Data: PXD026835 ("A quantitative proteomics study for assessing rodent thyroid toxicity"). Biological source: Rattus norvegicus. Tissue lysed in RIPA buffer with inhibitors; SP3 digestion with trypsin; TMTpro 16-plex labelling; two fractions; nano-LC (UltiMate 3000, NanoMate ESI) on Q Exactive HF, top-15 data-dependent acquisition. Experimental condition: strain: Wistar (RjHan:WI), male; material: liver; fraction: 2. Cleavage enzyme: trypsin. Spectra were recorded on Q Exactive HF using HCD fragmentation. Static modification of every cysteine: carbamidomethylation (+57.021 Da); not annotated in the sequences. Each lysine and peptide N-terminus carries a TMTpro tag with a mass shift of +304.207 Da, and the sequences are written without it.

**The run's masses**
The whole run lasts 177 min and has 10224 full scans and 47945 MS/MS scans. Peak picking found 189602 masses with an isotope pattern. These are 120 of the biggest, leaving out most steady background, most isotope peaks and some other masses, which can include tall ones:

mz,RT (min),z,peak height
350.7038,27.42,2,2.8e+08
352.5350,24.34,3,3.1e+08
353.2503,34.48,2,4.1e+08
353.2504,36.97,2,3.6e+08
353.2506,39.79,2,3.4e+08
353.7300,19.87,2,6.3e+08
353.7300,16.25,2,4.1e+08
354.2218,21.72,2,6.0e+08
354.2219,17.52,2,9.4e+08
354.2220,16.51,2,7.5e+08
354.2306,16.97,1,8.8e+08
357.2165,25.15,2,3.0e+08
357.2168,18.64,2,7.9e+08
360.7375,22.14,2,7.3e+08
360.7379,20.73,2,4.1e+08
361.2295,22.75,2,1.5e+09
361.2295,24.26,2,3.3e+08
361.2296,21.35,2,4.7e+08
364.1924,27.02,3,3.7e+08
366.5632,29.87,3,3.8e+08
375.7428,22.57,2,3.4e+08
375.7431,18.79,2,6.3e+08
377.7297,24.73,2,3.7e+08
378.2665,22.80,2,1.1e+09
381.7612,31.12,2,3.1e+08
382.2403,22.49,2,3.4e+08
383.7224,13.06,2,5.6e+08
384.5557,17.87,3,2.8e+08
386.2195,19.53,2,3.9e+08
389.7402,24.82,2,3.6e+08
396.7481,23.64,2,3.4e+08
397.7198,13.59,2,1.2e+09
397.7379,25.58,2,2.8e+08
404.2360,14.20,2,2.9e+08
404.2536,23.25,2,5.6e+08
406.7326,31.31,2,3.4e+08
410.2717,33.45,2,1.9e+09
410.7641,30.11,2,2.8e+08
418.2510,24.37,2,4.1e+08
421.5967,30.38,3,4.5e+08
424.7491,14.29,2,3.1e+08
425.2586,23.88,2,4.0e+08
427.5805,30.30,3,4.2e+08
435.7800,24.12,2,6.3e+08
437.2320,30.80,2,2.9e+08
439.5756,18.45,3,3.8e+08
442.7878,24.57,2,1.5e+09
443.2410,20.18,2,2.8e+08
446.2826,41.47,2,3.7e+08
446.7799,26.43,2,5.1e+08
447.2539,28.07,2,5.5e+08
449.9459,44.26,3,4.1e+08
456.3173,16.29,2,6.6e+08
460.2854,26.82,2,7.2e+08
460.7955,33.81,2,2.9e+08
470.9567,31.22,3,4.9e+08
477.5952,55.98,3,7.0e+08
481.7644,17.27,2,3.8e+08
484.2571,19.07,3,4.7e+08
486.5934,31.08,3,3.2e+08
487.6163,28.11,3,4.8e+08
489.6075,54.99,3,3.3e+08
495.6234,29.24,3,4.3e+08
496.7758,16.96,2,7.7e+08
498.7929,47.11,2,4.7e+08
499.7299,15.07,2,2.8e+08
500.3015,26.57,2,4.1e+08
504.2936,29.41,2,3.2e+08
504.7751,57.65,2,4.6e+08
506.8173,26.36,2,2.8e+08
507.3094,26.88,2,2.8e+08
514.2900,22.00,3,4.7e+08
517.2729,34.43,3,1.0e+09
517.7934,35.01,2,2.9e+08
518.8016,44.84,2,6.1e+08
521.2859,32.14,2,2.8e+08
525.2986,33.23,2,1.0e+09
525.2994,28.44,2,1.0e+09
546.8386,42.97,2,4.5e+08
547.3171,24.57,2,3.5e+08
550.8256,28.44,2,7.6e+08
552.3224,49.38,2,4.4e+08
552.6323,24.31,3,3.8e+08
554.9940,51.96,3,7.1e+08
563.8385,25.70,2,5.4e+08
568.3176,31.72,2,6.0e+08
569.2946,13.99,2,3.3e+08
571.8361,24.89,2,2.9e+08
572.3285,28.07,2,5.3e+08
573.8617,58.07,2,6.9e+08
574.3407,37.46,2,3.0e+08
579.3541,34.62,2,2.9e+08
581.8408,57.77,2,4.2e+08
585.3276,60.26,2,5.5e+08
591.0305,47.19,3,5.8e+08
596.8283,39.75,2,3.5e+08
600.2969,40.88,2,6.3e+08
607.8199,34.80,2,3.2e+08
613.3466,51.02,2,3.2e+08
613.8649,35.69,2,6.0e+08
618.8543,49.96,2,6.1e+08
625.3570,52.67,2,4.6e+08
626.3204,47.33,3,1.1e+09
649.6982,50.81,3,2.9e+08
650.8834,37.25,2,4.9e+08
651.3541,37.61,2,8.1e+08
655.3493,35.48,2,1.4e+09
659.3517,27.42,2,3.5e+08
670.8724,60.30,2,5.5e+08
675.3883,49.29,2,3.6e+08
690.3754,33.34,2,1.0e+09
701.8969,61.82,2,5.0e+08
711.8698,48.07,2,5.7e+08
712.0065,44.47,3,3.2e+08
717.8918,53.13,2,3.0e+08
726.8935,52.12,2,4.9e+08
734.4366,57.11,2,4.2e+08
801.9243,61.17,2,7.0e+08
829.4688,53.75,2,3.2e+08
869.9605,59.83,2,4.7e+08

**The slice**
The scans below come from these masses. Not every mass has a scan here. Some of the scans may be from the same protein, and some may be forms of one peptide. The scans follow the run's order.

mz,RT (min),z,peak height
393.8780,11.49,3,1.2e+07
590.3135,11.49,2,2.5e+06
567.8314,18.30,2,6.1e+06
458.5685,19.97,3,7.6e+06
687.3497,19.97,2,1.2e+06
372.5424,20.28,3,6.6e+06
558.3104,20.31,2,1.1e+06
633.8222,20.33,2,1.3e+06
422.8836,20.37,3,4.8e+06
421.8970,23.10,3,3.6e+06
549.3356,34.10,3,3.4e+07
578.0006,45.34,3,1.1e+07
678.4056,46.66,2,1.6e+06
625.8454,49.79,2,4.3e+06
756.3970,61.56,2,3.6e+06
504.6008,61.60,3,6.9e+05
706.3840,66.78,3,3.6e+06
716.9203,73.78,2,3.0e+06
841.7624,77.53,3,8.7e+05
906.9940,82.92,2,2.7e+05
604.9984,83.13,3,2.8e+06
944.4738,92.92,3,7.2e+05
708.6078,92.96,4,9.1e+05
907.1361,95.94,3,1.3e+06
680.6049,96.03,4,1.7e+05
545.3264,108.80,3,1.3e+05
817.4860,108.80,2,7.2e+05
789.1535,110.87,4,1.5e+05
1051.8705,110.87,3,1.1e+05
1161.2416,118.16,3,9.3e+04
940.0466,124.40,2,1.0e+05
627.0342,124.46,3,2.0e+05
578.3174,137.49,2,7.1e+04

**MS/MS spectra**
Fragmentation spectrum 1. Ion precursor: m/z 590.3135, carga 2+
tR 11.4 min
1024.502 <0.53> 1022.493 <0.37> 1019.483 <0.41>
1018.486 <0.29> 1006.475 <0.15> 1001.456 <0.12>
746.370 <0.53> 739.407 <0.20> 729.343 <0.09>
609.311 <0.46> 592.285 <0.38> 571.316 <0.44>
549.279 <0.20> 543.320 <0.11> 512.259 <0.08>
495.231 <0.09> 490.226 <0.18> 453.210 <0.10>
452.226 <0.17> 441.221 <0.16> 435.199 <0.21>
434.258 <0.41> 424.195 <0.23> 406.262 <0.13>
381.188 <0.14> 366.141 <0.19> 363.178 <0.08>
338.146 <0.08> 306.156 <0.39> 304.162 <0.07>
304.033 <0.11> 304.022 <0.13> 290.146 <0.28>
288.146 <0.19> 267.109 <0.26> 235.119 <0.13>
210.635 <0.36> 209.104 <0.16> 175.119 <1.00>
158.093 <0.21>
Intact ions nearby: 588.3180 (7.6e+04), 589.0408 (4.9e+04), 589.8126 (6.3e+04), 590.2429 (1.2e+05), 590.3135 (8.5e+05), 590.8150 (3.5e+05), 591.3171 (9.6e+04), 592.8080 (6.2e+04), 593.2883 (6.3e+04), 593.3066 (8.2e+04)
Best match: EHPAHER
Posterior probability: 99%
Source protein: Coatomer subunit beta (Copb1, P23514)
Assigned peaks: 158.093 = y1-NH3, 175.119 = y1, 209.104 = AH internal, 235.119 = HP internal, 267.109 = HE internal, 304.162 = y2, 306.156 = HPA internal, 338.146 = AHE internal, 406.262 = a1, 424.195 = y3-NH3, 434.258 = b1, 435.199 = PAHE internal, 441.221 = y3, 495.231 = y4-NH3, 512.259 = y4, 543.320 = a2, 571.316 = b2, 592.285 = y5-NH3, 609.311 = y5, 729.343 = y6-NH3, 739.407 = b4, 746.370 = y6

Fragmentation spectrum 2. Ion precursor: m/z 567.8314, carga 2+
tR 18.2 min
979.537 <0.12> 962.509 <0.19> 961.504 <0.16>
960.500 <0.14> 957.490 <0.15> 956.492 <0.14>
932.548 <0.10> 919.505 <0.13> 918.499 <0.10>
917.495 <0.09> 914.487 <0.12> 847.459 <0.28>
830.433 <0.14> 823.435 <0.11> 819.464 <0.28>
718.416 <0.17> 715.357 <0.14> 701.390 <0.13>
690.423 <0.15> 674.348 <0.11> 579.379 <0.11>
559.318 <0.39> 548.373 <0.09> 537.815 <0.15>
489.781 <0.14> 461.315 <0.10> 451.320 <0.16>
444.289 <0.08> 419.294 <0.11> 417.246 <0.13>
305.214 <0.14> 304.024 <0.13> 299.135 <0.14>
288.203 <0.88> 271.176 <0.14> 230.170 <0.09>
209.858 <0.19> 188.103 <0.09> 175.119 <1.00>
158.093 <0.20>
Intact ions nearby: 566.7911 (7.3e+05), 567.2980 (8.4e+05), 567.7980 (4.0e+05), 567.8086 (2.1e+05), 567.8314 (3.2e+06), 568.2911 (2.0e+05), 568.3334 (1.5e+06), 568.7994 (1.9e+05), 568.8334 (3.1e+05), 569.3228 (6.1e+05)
Best match: no reliable match

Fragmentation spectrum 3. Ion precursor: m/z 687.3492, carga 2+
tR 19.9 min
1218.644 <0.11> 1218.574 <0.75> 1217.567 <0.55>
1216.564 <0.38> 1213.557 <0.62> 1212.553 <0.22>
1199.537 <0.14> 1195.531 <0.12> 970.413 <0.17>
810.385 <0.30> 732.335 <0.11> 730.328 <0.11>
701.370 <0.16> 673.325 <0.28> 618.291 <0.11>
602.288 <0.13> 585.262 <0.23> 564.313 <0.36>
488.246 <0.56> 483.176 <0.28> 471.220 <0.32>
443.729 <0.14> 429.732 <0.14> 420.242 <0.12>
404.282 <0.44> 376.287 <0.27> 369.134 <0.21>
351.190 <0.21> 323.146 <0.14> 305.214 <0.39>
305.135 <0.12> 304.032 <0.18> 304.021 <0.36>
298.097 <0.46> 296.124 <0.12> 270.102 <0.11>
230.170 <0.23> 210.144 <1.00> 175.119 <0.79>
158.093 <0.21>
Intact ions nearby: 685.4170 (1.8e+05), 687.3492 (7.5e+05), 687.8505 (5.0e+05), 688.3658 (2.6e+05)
Best match: VCHANPSER
Posterior probability: 99%
Source protein: Coatomer subunit beta (Copb1, P23514)
Assigned peaks: 158.093 = y1-NH3, 175.119 = y1, 305.214 = cleaved tag, 323.146 = HAN internal, 369.134 = CHA internal, 376.287 = a1, 404.282 = b1, 443.729 = b5^2, 471.220 = y4-NH3, 483.176 = CHAN internal, 488.246 = y4, 564.313 = b2, 585.262 = y5-NH3, 602.288 = y5, 673.325 = y6, 701.370 = b3, 810.385 = y7, 970.413 = y8

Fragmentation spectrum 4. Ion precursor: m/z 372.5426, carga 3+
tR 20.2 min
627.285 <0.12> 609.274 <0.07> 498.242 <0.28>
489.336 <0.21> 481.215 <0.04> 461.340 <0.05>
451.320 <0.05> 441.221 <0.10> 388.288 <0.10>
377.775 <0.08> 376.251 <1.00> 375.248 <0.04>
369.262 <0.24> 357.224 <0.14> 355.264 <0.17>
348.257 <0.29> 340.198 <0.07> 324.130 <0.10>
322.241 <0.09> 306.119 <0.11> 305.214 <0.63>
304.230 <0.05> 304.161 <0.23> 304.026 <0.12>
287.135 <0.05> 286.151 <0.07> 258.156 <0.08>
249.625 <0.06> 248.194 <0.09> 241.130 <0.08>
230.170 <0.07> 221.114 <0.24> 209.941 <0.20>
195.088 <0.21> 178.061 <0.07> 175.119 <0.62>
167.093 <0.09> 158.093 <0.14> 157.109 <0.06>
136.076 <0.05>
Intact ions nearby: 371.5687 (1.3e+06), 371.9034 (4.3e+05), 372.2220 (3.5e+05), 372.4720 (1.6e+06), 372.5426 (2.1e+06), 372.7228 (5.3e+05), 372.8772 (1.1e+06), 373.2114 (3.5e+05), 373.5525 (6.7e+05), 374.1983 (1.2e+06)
Best match: ALEGHER
Posterior probability: 99%
Source protein: E3 ubiquitin-protein ligase synoviolin (Syvn1, A6HZC0)
Assigned peaks: 157.109 = y1-H2O, 158.093 = y1-NH3, 167.093 = GH-CO internal, 175.119 = y1, 195.088 = GH internal, 221.114 = y3^2, 249.625 = y4^2, 286.151 = y2-H2O, 287.135 = y2-NH3, 304.161 = y2, 305.214 = cleaved tag, 306.119 = EGH-H2O internal, 324.130 = EGH internal, 348.257 = a1, 376.251 = b1, 441.221 = y3, 461.340 = a2, 481.215 = y4-NH3, 489.336 = b2, 498.242 = y4, 609.274 = y5-H2O, 627.285 = y5

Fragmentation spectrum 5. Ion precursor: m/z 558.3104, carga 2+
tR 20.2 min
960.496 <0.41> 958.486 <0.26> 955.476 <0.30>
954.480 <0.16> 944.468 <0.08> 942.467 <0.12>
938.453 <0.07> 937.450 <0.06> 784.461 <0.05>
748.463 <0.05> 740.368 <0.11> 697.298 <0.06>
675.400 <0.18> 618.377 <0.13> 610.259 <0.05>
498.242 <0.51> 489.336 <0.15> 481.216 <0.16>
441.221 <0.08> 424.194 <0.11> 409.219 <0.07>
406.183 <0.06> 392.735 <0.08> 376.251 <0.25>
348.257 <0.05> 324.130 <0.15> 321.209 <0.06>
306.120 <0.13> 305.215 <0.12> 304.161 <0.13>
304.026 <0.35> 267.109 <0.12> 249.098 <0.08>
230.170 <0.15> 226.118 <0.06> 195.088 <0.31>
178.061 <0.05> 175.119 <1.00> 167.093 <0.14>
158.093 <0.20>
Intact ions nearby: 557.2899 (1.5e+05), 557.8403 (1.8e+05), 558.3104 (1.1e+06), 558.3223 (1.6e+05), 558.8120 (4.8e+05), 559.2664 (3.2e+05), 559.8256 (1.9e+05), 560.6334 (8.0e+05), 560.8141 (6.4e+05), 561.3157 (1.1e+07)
The same neutral mass as scan 4, in a different charge state and at about the same time. The peaks in common include that scan's b1, b2, y1, y2, y3 and y4.
Best match: ALEGHER
Posterior probability: 98%
Source protein: E3 ubiquitin-protein ligase synoviolin (Syvn1, A6HZC0)
Assigned peaks: 158.093 = y1-NH3, 167.093 = GH-CO internal, 175.119 = y1, 195.088 = GH internal, 249.098 = HE-H2O internal, 267.109 = HE internal, 304.161 = y2, 305.215 = cleaved tag, 306.120 = EGH-H2O internal, 324.130 = EGH internal, 348.257 = a1, 376.251 = b1, 424.194 = y3-NH3, 441.221 = y3, 481.216 = y4-NH3, 489.336 = b2, 498.242 = y4, 610.259 = y5-NH3, 618.377 = b3, 675.400 = b4, 740.368 = y6

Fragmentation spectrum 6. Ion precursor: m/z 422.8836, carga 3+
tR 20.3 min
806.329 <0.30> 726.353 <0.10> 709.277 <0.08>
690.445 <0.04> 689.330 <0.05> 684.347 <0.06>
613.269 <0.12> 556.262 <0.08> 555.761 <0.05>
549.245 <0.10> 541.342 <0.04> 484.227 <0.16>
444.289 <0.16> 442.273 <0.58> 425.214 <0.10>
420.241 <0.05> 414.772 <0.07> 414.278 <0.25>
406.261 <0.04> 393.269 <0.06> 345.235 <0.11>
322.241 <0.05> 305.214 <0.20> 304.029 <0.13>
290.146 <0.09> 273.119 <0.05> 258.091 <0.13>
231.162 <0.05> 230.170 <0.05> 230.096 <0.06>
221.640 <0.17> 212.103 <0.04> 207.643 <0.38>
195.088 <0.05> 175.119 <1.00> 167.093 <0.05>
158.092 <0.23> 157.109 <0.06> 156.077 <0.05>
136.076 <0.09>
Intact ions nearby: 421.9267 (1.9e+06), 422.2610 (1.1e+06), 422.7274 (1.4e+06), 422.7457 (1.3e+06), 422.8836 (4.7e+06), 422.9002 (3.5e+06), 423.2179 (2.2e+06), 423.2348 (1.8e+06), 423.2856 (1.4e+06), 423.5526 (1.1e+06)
Best match: RPCMQDR
Posterior probability: 99%
Source protein: Cytochrome P450 2C70 (Cyp2c70, P19225) (or a close relative)
Assigned peaks: 157.109 = y1-H2O, 158.092 = y1-NH3, 175.119 = y1, 231.162 = b1^2, 273.119 = y2-NH3, 290.146 = y2, 305.214 = cleaved tag, 541.342 = b2-NH3, 549.245 = y4, 709.277 = y5, 806.329 = y6

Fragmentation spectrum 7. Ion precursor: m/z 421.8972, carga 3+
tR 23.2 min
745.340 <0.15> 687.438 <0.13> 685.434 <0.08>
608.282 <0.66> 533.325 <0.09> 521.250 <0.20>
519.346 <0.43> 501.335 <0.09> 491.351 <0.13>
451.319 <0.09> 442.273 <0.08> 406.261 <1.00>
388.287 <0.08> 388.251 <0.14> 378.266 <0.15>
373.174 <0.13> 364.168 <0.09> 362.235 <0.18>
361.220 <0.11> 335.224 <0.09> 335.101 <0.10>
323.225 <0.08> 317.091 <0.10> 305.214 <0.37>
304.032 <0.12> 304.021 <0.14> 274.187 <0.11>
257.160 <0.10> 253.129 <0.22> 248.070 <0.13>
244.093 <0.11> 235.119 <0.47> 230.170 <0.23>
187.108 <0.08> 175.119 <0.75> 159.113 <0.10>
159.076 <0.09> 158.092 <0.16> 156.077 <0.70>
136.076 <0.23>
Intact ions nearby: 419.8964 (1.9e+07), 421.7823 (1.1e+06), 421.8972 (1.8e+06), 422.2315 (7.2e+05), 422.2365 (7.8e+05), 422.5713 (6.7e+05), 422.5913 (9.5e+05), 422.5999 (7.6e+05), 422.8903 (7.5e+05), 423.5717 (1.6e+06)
Best match: TLHSCSVR
Posterior probability: 99%
Source protein: Coatomer subunit beta (Copb1, P23514)
Assigned peaks: 158.092 = y1-NH3, 159.113 = SV-CO internal, 175.119 = y1, 187.108 = SV internal, 248.070 = SC internal, 257.160 = y2-NH3, 274.187 = y2, 305.214 = cleaved tag, 317.091 = SCS-H2O internal, 335.101 = SCS internal, 361.220 = y3, 364.168 = y6-H2O^2, 373.174 = y6^2, 378.266 = a1, 406.261 = b1, 491.351 = a2, 501.335 = b2-H2O, 519.346 = b2, 521.250 = y4, 608.282 = y5, 745.340 = y6

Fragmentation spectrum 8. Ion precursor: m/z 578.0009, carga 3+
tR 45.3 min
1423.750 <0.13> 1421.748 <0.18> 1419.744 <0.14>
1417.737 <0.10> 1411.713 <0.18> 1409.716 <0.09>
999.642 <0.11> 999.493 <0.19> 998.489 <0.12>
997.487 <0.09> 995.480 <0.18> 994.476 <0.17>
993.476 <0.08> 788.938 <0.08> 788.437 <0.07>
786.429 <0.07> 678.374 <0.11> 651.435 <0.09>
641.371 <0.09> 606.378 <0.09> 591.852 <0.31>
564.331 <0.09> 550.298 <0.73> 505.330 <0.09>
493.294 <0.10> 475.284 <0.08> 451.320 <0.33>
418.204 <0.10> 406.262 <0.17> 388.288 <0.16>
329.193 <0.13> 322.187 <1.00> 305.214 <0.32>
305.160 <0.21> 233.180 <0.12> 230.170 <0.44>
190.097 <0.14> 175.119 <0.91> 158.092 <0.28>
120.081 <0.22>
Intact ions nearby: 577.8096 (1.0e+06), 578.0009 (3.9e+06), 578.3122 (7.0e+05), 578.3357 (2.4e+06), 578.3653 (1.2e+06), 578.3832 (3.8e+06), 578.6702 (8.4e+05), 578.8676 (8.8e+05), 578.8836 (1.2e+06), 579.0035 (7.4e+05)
Best match: KTTQDVEFR
Posterior probability: 99%
Source protein: Cytochrome P450 2C70 (Cyp2c70, P19225)
Assigned peaks: 120.081 = F immonium, 158.092 = y1-NH3, 175.119 = y1, 305.160 = y2-NH3, 305.214 = cleaved tag, 322.187 = y2, 550.298 = y4, 591.852 = b5^2, 995.480 = y8

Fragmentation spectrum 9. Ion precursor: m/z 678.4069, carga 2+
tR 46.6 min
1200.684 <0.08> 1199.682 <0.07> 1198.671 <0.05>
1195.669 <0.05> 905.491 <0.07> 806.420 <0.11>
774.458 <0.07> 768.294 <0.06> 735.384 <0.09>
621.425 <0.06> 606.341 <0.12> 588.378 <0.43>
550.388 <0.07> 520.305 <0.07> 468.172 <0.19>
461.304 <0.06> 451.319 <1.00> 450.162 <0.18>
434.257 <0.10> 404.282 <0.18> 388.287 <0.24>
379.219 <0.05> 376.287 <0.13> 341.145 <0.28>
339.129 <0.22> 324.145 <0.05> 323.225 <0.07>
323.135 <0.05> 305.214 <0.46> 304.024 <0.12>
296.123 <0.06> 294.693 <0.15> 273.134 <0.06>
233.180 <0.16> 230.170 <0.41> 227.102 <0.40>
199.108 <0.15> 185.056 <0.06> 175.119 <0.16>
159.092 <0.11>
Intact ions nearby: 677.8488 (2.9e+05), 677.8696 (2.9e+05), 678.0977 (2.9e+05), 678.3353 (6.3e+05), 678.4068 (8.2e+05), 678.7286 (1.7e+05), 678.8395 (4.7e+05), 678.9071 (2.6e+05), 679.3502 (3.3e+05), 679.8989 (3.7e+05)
Best match: VSDEAVK
Posterior probability: 99%
Source protein: Protein phosphatase 1B (Ppm1b, P35815)
Assigned peaks: 305.214 = cleaved tag, 376.287 = a1, 404.282 = b1, 451.319 = y1, 550.388 = y2, 606.341 = b3, 621.425 = y3, 735.384 = b4, 806.420 = b5, 905.491 = b6

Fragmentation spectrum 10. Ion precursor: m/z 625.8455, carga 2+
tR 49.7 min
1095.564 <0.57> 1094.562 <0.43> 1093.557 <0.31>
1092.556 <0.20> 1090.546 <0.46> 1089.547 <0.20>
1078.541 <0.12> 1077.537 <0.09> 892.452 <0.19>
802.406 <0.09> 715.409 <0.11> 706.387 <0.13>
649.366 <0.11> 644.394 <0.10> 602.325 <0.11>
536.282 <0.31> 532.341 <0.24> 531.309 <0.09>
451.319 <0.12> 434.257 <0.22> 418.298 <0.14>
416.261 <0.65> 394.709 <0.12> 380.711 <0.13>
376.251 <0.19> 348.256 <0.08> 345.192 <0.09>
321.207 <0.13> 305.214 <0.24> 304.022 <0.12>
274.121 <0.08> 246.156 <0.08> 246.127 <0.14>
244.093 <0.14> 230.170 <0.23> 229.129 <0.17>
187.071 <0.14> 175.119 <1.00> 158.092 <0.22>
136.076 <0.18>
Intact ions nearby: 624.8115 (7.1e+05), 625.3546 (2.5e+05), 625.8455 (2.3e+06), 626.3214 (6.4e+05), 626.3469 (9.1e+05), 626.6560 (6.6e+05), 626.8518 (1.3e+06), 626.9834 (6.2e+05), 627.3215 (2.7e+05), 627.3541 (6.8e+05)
Best match: ACIGEGLAR
Posterior probability: 99%
Source protein: Cytochrome P450 2C70 (Cyp2c70, P19225)
Assigned peaks: 158.092 = y1-NH3, 175.119 = y1, 229.129 = y2-NH3, 244.093 = GEG internal, 246.156 = y2, 305.214 = cleaved tag, 348.256 = a1, 376.251 = b1, 416.261 = y4, 536.282 = b2, 602.325 = y6, 649.366 = b3, 706.387 = b4, 715.409 = y7, 892.452 = b6

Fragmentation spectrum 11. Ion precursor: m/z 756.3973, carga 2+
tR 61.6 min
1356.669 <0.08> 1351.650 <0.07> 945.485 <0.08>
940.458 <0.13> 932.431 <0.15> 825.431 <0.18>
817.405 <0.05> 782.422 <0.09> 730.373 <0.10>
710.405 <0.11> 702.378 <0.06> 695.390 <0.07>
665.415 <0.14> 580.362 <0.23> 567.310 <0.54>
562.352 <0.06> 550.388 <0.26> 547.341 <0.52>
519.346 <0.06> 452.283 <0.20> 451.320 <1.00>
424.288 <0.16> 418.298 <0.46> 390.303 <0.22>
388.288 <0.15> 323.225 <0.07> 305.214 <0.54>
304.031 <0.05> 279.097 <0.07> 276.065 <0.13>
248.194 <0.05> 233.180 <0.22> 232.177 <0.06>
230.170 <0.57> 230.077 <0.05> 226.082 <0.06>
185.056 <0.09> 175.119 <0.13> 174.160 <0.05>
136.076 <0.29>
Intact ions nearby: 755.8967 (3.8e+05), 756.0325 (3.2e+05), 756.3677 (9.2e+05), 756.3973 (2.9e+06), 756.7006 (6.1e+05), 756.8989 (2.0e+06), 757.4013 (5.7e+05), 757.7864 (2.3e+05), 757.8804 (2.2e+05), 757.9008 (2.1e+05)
Best match: FDYSDEK
Posterior probability: 99%
Source protein: Cytochrome P450 2C70 (Cyp2c70, P19225)
Assigned peaks: 136.076 = Y immonium, 279.097 = DY internal, 305.214 = cleaved tag, 424.288 = a1, 451.320 = y1, 452.283 = b1, 562.352 = y2-H2O, 567.310 = b2, 580.362 = y2, 695.390 = y3, 702.378 = a3, 730.373 = b3, 782.422 = y4, 817.405 = b4, 932.431 = b5, 945.485 = y5

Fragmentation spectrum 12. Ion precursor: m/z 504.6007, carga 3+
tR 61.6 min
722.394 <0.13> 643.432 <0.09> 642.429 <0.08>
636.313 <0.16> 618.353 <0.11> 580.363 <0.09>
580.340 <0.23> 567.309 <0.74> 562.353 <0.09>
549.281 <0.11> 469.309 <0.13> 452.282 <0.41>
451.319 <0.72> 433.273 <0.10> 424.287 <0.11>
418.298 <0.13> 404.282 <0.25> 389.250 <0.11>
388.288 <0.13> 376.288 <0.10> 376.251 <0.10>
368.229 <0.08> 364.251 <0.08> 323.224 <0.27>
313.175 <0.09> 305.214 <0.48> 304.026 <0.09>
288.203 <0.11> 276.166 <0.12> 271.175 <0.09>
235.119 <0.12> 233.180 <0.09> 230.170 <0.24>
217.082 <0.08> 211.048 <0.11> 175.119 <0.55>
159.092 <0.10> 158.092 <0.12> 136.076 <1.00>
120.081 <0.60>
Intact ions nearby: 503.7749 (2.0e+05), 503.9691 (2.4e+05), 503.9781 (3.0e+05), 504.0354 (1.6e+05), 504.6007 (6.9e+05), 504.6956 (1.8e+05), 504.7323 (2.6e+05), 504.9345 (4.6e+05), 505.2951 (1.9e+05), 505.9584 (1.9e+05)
Same neutral mass as scan 11, in a different charge state and at about the same time. The peaks in common include scan 11's b1, b2, y1 and y2.
Best match: FDYSDEK
Posterior probability: 90%
Source protein: Cytochrome P450 2C70 (Cyp2c70, P19225)
Assigned peaks: 120.081 = F immonium, 136.076 = Y immonium, 305.214 = cleaved tag, 424.287 = a1, 451.319 = y1, 452.282 = b1, 562.353 = y2-H2O, 567.309 = b2, 580.363 = y2

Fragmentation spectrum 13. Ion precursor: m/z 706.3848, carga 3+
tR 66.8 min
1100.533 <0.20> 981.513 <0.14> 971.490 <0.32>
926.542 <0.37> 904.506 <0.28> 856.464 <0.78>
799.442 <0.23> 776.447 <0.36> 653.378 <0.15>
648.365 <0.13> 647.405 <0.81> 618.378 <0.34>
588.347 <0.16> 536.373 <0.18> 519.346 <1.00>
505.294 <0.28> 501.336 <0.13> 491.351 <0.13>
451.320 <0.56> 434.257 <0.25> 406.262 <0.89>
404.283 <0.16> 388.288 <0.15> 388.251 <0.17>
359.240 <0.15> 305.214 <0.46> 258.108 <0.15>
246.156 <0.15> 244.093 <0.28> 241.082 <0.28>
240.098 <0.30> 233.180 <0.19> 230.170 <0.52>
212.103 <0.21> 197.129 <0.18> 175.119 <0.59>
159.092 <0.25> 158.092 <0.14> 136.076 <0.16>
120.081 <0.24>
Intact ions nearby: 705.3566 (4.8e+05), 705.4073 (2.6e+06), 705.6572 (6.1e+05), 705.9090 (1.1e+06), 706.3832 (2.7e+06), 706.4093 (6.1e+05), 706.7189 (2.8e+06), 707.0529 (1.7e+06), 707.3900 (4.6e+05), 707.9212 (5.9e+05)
Best match: TLQEQLENGPNTQLAR isolated at M+1
Posterior probability: 90%
Source protein: Ribosome-binding protein 1 (Rrbp1, F1M853)
Assigned peaks: 158.092 = y1-NH3, 175.119 = y1, 212.103 = PN internal, 240.098 = QE-H2O internal, 244.093 = EN internal, 246.156 = y2, 258.108 = QE internal, 305.214 = cleaved tag, 359.240 = y3, 406.262 = b1, 491.351 = a2, 501.336 = b2-H2O, 519.346 = b2, 588.347 = y5, 647.405 = b3, 776.447 = b4, 799.442 = y7, 856.464 = y8, 904.506 = b5

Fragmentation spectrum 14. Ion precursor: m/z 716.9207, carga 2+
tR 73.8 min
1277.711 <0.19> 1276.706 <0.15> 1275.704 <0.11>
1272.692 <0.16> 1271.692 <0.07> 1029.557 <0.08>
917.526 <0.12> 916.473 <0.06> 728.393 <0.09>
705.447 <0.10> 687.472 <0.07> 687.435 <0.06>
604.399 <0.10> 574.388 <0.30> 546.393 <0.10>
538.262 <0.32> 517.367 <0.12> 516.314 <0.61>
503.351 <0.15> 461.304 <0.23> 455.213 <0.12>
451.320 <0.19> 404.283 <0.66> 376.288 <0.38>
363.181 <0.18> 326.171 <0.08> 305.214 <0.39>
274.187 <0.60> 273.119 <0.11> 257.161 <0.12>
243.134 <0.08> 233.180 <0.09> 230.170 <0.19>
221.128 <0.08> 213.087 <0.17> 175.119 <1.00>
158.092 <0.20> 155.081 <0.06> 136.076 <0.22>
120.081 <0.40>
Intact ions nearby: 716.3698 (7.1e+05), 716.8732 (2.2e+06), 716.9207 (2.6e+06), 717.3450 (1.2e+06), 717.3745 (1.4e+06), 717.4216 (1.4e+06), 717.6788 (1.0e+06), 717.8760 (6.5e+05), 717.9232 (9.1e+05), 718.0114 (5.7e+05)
Best match: VLSTPDLEVR
Posterior probability: 99%
Source protein: Coatomer subunit beta (Copb1, P23514)
Assigned peaks: 158.092 = y1-NH3, 175.119 = y1, 213.087 = PD internal, 243.134 = LE internal, 257.161 = y2-NH3, 274.187 = y2, 305.214 = cleaved tag, 326.171 = PDL internal, 376.288 = a1, 404.283 = b1, 455.213 = PDLE internal, 516.314 = y4, 517.367 = b2, 604.399 = b3, 687.435 = b4-H2O, 705.447 = b4, 728.393 = y6, 916.473 = y8, 917.526 = b6, 1029.557 = y9

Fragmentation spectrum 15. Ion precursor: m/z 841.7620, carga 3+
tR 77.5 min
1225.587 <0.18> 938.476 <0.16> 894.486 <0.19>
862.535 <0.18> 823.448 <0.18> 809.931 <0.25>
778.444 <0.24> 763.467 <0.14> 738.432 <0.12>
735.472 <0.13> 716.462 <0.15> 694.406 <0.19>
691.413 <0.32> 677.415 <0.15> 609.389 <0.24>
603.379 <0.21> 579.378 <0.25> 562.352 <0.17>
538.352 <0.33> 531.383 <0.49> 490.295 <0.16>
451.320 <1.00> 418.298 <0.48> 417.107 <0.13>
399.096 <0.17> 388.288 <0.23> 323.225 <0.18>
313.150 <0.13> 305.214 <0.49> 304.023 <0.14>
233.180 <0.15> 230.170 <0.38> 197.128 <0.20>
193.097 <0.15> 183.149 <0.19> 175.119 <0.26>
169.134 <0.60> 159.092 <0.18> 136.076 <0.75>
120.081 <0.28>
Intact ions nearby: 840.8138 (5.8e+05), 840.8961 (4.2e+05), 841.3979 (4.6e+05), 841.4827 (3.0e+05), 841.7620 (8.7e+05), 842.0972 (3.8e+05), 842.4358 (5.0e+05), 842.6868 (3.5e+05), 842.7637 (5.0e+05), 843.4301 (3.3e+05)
Best match: IICSCTEGYQLAEDQK
Posterior probability: 99%
Source protein: Coagulation factor IX (F9, P16296)
Assigned peaks: 136.076 = Y immonium, 305.214 = cleaved tag, 418.298 = b1, 451.320 = y1, 531.383 = b2, 562.352 = y2-NH3, 579.378 = y2, 691.413 = b3, 694.406 = y3, 778.444 = b4, 823.448 = y4, 894.486 = y5, 938.476 = b5, 1225.587 = b8

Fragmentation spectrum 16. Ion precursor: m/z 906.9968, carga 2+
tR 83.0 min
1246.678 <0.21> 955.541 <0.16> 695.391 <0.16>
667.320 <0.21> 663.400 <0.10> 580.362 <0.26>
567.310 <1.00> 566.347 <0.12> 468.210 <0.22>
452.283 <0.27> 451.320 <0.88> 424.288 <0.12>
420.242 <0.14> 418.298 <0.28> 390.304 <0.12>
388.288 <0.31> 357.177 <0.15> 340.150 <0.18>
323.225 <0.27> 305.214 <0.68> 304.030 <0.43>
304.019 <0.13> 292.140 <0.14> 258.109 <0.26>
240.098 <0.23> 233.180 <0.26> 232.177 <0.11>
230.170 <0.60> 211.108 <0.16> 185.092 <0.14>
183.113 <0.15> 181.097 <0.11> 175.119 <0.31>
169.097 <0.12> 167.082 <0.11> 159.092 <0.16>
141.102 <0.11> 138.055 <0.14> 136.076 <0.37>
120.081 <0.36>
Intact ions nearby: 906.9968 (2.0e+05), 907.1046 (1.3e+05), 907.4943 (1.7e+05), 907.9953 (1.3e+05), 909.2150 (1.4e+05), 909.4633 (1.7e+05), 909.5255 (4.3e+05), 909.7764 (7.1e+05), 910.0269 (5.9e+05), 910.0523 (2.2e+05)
Best match: FDPGHFLDEK
Posterior probability: 99%
Source protein: Cytochrome P450 2C70 (Cyp2c70, P19225)
Assigned peaks: 120.081 = F immonium, 292.140 = PGH internal, 305.214 = cleaved tag, 424.288 = a1, 451.320 = y1, 452.283 = b1, 567.310 = b2, 580.362 = y2, 667.320 = PGHFLD internal, 695.391 = y3, 955.541 = y5, 1246.678 = y8

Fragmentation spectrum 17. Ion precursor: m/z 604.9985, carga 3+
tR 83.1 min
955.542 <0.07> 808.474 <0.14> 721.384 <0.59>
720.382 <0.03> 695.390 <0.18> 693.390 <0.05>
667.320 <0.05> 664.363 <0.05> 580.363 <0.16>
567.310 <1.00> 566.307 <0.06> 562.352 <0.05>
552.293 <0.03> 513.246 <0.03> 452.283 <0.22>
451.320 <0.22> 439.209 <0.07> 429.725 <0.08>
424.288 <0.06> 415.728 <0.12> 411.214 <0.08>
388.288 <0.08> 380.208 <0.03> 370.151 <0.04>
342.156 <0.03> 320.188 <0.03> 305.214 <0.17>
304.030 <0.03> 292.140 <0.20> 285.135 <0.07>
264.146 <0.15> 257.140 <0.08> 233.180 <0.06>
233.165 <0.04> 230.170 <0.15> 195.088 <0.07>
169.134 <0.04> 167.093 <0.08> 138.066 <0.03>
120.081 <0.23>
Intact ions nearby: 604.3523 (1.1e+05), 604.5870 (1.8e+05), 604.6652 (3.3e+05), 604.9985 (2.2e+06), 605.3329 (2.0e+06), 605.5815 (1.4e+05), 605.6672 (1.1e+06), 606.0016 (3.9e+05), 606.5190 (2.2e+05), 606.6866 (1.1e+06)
The same neutral mass as scan 16, at another charge and at about the same time. The peaks in common include that scan's b1, b2, y1, y2, y3 and y5.
Best match: FDPGHFLDEK
Posterior probability: 99%
Source protein: Cytochrome P450 2C70 (Cyp2c70, P19225)
Assigned peaks: 120.081 = F immonium, 167.093 = GH-CO internal, 195.088 = GH internal, 257.140 = HF-CO internal, 285.135 = HF internal, 292.140 = PGH internal, 305.214 = cleaved tag, 342.156 = GHF internal, 424.288 = a1, 429.725 = b5^2, 439.209 = PGHF internal, 451.320 = y1, 452.283 = b1, 513.246 = HFLD internal, 552.293 = PGHFL internal, 562.352 = y2-H2O, 566.307 = y7-H2O^2, 567.310 = b2, 580.363 = y2, 664.363 = b3, 667.320 = PGHFLD internal, 693.390 = a4, 695.390 = y3, 721.384 = b4, 808.474 = y4, 955.542 = y5

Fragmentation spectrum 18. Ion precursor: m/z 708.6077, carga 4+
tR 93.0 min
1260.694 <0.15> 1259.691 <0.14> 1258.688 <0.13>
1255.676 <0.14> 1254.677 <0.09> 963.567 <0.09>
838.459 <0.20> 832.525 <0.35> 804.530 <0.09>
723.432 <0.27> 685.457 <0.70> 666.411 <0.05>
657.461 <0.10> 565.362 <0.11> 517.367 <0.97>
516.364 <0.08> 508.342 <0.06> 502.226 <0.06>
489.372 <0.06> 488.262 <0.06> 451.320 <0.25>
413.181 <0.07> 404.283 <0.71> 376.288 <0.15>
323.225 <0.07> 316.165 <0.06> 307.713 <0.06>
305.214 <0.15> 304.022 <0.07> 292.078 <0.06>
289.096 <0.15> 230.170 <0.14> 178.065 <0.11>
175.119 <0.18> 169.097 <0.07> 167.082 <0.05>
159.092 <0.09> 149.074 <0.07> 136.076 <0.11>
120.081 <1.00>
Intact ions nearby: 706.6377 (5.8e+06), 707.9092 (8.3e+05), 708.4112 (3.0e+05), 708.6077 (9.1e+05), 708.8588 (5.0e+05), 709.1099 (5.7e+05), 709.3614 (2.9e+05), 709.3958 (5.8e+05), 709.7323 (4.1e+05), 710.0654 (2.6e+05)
Best match: VIPAFMCQAGDFTNHN(deam)GTGGK
Posterior probability: 99%
Source protein: Peptidyl-prolyl cis-trans isomerase F, mitochondrial (Ppif, P29117)
Assigned peaks: 120.081 = F immonium, 169.097 = PA internal, 289.096 = CQ internal, 292.078 = MC internal, 305.214 = cleaved tag, 316.165 = PAF internal, 376.288 = a1, 404.283 = b1, 451.320 = y1, 488.262 = y7^2, 489.372 = a2, 508.342 = y2, 517.367 = b2, 565.362 = y3, 657.461 = a4, 666.411 = y4, 685.457 = b4, 723.432 = y5, 804.530 = a5, 832.525 = b5, 838.459 = y6, 963.567 = b6

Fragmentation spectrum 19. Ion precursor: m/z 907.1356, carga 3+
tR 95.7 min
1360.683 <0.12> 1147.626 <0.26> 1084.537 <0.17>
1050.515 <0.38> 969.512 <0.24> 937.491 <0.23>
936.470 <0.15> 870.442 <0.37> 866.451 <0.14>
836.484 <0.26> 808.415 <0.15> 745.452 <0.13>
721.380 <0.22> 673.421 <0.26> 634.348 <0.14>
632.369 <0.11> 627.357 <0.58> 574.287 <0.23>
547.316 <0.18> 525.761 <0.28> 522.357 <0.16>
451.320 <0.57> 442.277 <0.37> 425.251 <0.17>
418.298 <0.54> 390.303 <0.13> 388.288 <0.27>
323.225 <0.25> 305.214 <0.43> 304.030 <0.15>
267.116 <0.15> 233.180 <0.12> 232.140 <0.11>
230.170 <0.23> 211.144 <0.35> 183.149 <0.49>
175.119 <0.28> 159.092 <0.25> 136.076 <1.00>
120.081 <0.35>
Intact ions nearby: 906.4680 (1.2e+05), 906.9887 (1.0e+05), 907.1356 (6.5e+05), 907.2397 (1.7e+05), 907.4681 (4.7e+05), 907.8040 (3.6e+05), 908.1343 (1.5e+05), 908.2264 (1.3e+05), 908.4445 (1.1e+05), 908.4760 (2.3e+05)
Best match: GANSSSQNPLVYLDVGADGQPLGR
Posterior probability: 99%
Source protein: Peptidyl-prolyl cis-trans isomerase F, mitochondrial (Ppif, P29117)
Assigned peaks: 136.076 = Y immonium, 175.119 = y1, 183.149 = PL-CO internal, 211.144 = PL internal, 232.140 = y2, 305.214 = cleaved tag, 425.251 = y4-NH3, 442.277 = y4, 547.316 = b3, 627.357 = y6, 634.348 = b4, 721.380 = b5, 808.415 = b6, 870.442 = y9, 936.470 = b7, 969.512 = y10, 1050.515 = b8, 1084.537 = y11, 1360.683 = y13

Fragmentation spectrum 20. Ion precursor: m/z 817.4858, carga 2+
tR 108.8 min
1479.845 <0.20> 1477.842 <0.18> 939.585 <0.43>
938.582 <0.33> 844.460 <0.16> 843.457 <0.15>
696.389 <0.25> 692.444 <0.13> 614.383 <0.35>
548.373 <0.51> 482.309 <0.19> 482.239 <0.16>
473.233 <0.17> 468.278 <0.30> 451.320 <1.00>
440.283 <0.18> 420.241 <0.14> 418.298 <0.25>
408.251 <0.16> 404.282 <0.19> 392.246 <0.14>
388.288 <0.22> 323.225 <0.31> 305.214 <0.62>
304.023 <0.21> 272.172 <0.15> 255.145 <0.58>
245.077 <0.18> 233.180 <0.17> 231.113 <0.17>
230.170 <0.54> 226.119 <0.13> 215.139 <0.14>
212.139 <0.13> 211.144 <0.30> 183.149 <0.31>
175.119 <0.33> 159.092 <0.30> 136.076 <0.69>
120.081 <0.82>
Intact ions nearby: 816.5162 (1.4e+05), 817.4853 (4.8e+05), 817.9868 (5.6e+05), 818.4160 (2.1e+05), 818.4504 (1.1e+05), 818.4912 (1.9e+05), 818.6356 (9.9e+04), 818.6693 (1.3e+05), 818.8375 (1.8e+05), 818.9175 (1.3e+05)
Best match: YIDFVPIPLPR
Posterior probability: 99%
Source protein: Cytochrome P450 2C70 (Cyp2c70, P19225)
Assigned peaks: 120.081 = F immonium, 136.076 = Y immonium, 175.119 = y1, 255.145 = y2-NH3, 272.172 = y2, 305.214 = cleaved tag, 440.283 = a1, 468.278 = b1, 482.309 = y4, 692.444 = y6, 696.389 = b3, 843.457 = b4, 844.460 = b4 13C, 938.582 = y8

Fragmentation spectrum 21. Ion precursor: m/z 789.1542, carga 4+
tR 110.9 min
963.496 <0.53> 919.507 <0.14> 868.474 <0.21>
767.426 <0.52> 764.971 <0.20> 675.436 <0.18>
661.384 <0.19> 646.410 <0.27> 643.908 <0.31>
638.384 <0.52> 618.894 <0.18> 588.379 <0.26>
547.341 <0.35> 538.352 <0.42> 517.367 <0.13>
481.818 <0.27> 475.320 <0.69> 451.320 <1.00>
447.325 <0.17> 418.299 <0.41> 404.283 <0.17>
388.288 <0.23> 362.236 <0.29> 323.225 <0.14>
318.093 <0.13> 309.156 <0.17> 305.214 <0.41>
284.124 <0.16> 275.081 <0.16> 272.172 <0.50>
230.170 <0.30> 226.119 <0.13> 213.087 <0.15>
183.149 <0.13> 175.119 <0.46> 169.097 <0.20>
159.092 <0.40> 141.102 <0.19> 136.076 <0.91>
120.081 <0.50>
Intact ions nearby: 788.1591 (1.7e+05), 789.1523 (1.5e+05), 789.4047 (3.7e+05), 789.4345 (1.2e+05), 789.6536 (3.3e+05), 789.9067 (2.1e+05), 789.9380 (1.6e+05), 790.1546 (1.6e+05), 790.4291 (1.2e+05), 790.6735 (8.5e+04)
Best match: LEVSDDLENVCNWVVDTCLHK
Posterior probability: 90%
Source protein: Protein phosphatase 1B (Ppm1b, P35815)
Assigned peaks: 159.092 = W immonium, 305.214 = cleaved tag, 318.093 = SDD internal, 418.299 = b1, 451.320 = y1, 547.341 = b2, 588.379 = y2, 646.410 = b3, 963.496 = b6

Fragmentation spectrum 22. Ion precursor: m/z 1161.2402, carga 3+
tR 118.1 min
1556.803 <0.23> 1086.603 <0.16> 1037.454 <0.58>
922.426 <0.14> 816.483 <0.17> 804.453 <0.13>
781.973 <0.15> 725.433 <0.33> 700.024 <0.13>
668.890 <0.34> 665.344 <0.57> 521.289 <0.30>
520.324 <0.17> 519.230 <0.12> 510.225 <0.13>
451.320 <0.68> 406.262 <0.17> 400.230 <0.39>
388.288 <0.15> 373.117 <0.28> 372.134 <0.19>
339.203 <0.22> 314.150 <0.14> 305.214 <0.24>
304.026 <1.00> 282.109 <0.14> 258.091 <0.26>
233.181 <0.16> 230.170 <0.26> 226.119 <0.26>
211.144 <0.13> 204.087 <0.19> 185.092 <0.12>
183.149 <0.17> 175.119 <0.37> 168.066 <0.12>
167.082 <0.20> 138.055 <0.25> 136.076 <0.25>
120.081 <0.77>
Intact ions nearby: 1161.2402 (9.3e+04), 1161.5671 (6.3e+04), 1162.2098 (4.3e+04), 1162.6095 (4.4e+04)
Best match: TN(deam)GSPCDPSFLLACVPCNVISSVIFQHR isolated at M+1
Posterior probability: 60%
Could also be: something unlisted, probability 40%
Source protein: Cytochrome P450 2C70 (Cyp2c70, P19225), if the peptide is right
Assigned peaks: 120.081 = F immonium, 175.119 = y1, 305.214 = cleaved tag, 372.134 = PCN internal, 373.117 = PCD internal, 400.230 = y6^2, 406.262 = b1, 521.289 = b2, 665.344 = b4, 922.426 = b6, 1037.454 = b7, 1086.603 = y9, 1556.803 = y13

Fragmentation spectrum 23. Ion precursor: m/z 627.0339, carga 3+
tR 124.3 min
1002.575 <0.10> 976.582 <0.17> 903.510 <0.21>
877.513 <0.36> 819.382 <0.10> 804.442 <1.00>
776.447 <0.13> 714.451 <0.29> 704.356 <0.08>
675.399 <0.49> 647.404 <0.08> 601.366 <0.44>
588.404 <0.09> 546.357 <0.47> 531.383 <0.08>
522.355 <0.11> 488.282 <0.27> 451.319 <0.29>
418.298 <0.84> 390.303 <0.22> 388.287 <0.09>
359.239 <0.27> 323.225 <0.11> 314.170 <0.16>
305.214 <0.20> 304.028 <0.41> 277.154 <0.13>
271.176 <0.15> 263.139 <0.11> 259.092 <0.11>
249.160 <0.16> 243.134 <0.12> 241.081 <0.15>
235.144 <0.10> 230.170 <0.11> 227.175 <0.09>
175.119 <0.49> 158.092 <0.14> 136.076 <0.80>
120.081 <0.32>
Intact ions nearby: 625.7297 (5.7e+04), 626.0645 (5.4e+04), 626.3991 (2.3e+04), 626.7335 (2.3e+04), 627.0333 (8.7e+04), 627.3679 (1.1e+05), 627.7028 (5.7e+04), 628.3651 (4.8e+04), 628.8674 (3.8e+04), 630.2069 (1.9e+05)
Best match: IQEEVVYLLEALR
Posterior probability: 99%
Source protein: Cytochrome P450 2C70 (Cyp2c70, P19225)
Assigned peaks: 136.076 = Y immonium, 158.092 = y1-NH3, 175.119 = y1, 227.175 = LL internal, 235.144 = VY-CO internal, 241.081 = EE-H2O internal, 243.134 = LE internal, 249.160 = YL-CO internal, 259.092 = EE internal, 263.139 = VY internal, 271.176 = y2-NH3, 277.154 = YL internal, 305.214 = cleaved tag, 314.170 = LEA internal, 359.239 = y3, 390.303 = a1, 418.298 = b1, 488.282 = y4, 546.357 = b2, 601.366 = y5, 647.404 = a3, 675.399 = b3, 714.451 = y6, 776.447 = a4, 804.442 = b4, 877.513 = y7, 903.510 = b5, 976.582 = y8, 1002.575 = b6

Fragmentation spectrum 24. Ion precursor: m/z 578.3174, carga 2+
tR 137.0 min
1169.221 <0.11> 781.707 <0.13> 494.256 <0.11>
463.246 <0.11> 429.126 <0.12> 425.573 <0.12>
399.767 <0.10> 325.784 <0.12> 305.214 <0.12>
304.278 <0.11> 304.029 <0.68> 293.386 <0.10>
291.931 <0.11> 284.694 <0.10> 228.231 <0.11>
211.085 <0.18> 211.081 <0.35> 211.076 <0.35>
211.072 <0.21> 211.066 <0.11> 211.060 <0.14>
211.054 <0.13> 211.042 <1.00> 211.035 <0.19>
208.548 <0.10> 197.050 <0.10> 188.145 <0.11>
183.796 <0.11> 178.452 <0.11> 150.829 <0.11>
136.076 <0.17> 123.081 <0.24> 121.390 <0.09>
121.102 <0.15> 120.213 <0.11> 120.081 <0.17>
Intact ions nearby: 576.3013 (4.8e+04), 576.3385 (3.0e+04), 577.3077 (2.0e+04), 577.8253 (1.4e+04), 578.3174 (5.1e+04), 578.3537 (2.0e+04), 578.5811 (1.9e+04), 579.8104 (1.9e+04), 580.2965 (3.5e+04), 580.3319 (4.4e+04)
Best match: unidentified

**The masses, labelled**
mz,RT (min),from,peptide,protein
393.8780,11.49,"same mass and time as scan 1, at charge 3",EHPAHER,Copb1
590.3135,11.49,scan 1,EHPAHER,Copb1
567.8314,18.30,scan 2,no label,-
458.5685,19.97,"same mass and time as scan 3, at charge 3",VCHANPSER,Copb1
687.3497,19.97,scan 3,VCHANPSER,Copb1
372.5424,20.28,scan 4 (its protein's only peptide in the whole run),ALEGHER,Syvn1 (rests on one peptide)
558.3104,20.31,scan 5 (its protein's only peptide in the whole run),ALEGHER,Syvn1 (rests on one peptide)
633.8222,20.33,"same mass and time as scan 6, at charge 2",RPCMQDR,Cyp2c70 (or a close relative)
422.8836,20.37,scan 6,RPCMQDR,Cyp2c70 (or a close relative)
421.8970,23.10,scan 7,TLHSCSVR,Copb1
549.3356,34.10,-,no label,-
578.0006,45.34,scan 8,KTTQDVEFR,Cyp2c70
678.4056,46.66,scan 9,VSDEAVK,Ppm1b
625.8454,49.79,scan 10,ACIGEGLAR,Cyp2c70
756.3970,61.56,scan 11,FDYSDEK,Cyp2c70
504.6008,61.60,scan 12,FDYSDEK,Cyp2c70
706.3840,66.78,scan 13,TLQEQLENGPNTQLAR isolated at M+1,Rrbp1
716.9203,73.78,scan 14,VLSTPDLEVR,Copb1
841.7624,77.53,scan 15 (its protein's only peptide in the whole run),IICSCTEGYQLAEDQK,F9 (rests on one peptide)
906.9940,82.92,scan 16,FDPGHFLDEK,Cyp2c70
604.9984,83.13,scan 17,FDPGHFLDEK,Cyp2c70
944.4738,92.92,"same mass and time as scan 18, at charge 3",VIPAFMCQAGDFTNHN(deam)GTGGK,Ppif
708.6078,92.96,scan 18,VIPAFMCQAGDFTNHN(deam)GTGGK,Ppif
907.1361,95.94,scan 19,GANSSSQNPLVYLDVGADGQPLGR,Ppif
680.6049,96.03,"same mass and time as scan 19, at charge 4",GANSSSQNPLVYLDVGADGQPLGR,Ppif
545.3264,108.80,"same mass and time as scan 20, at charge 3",YIDFVPIPLPR,Cyp2c70
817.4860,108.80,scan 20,YIDFVPIPLPR,Cyp2c70
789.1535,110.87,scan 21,LEVSDDLENVCNWVVDTCLHK,Ppm1b
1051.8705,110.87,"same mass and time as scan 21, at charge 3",LEVSDDLENVCNWVVDTCLHK,Ppm1b
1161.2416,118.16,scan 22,TN(deam)GSPCDPSFLLACVPCNVISSVIFQHR isolated at M+1 (uncertain),"Cyp2c70, if the peptide is right"
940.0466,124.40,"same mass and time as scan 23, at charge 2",IQEEVVYLLEALR,Cyp2c70
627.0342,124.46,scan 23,IQEEVVYLLEALR,Cyp2c70
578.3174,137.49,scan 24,no label,-

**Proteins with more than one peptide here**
- Scans 1, 3, 7 and 14: 4 peptides of Coatomer subunit beta (Copb1, P23514). These scans cover residues 234-242, 310-316, 328-337 and 386-393 of its 953 residues.
- Scans 6, 8, 10, 11, 12, 16, 17, 20 and 23: 7 peptides of Cytochrome P450 2C70 (Cyp2c70, P19225). These scans cover residues 145-157, 187-193, 335-341, 357-376, 406-415 and 433-441 of its 489 residues. 1 of the peptides could also come from a close relative. Scan 22 may belong here too.
- Scans 9 and 21: 2 peptides of Protein phosphatase 1B (Ppm1b, P35815). These scans cover residues 262-282 and 301-307 of its 390 residues.
- Scans 18 and 19: 2 peptides of Peptidyl-prolyl cis-trans isomerase F, mitochondrial (Ppif, P29117). These scans cover residues 37-60 and 97-117 of its 206 residues.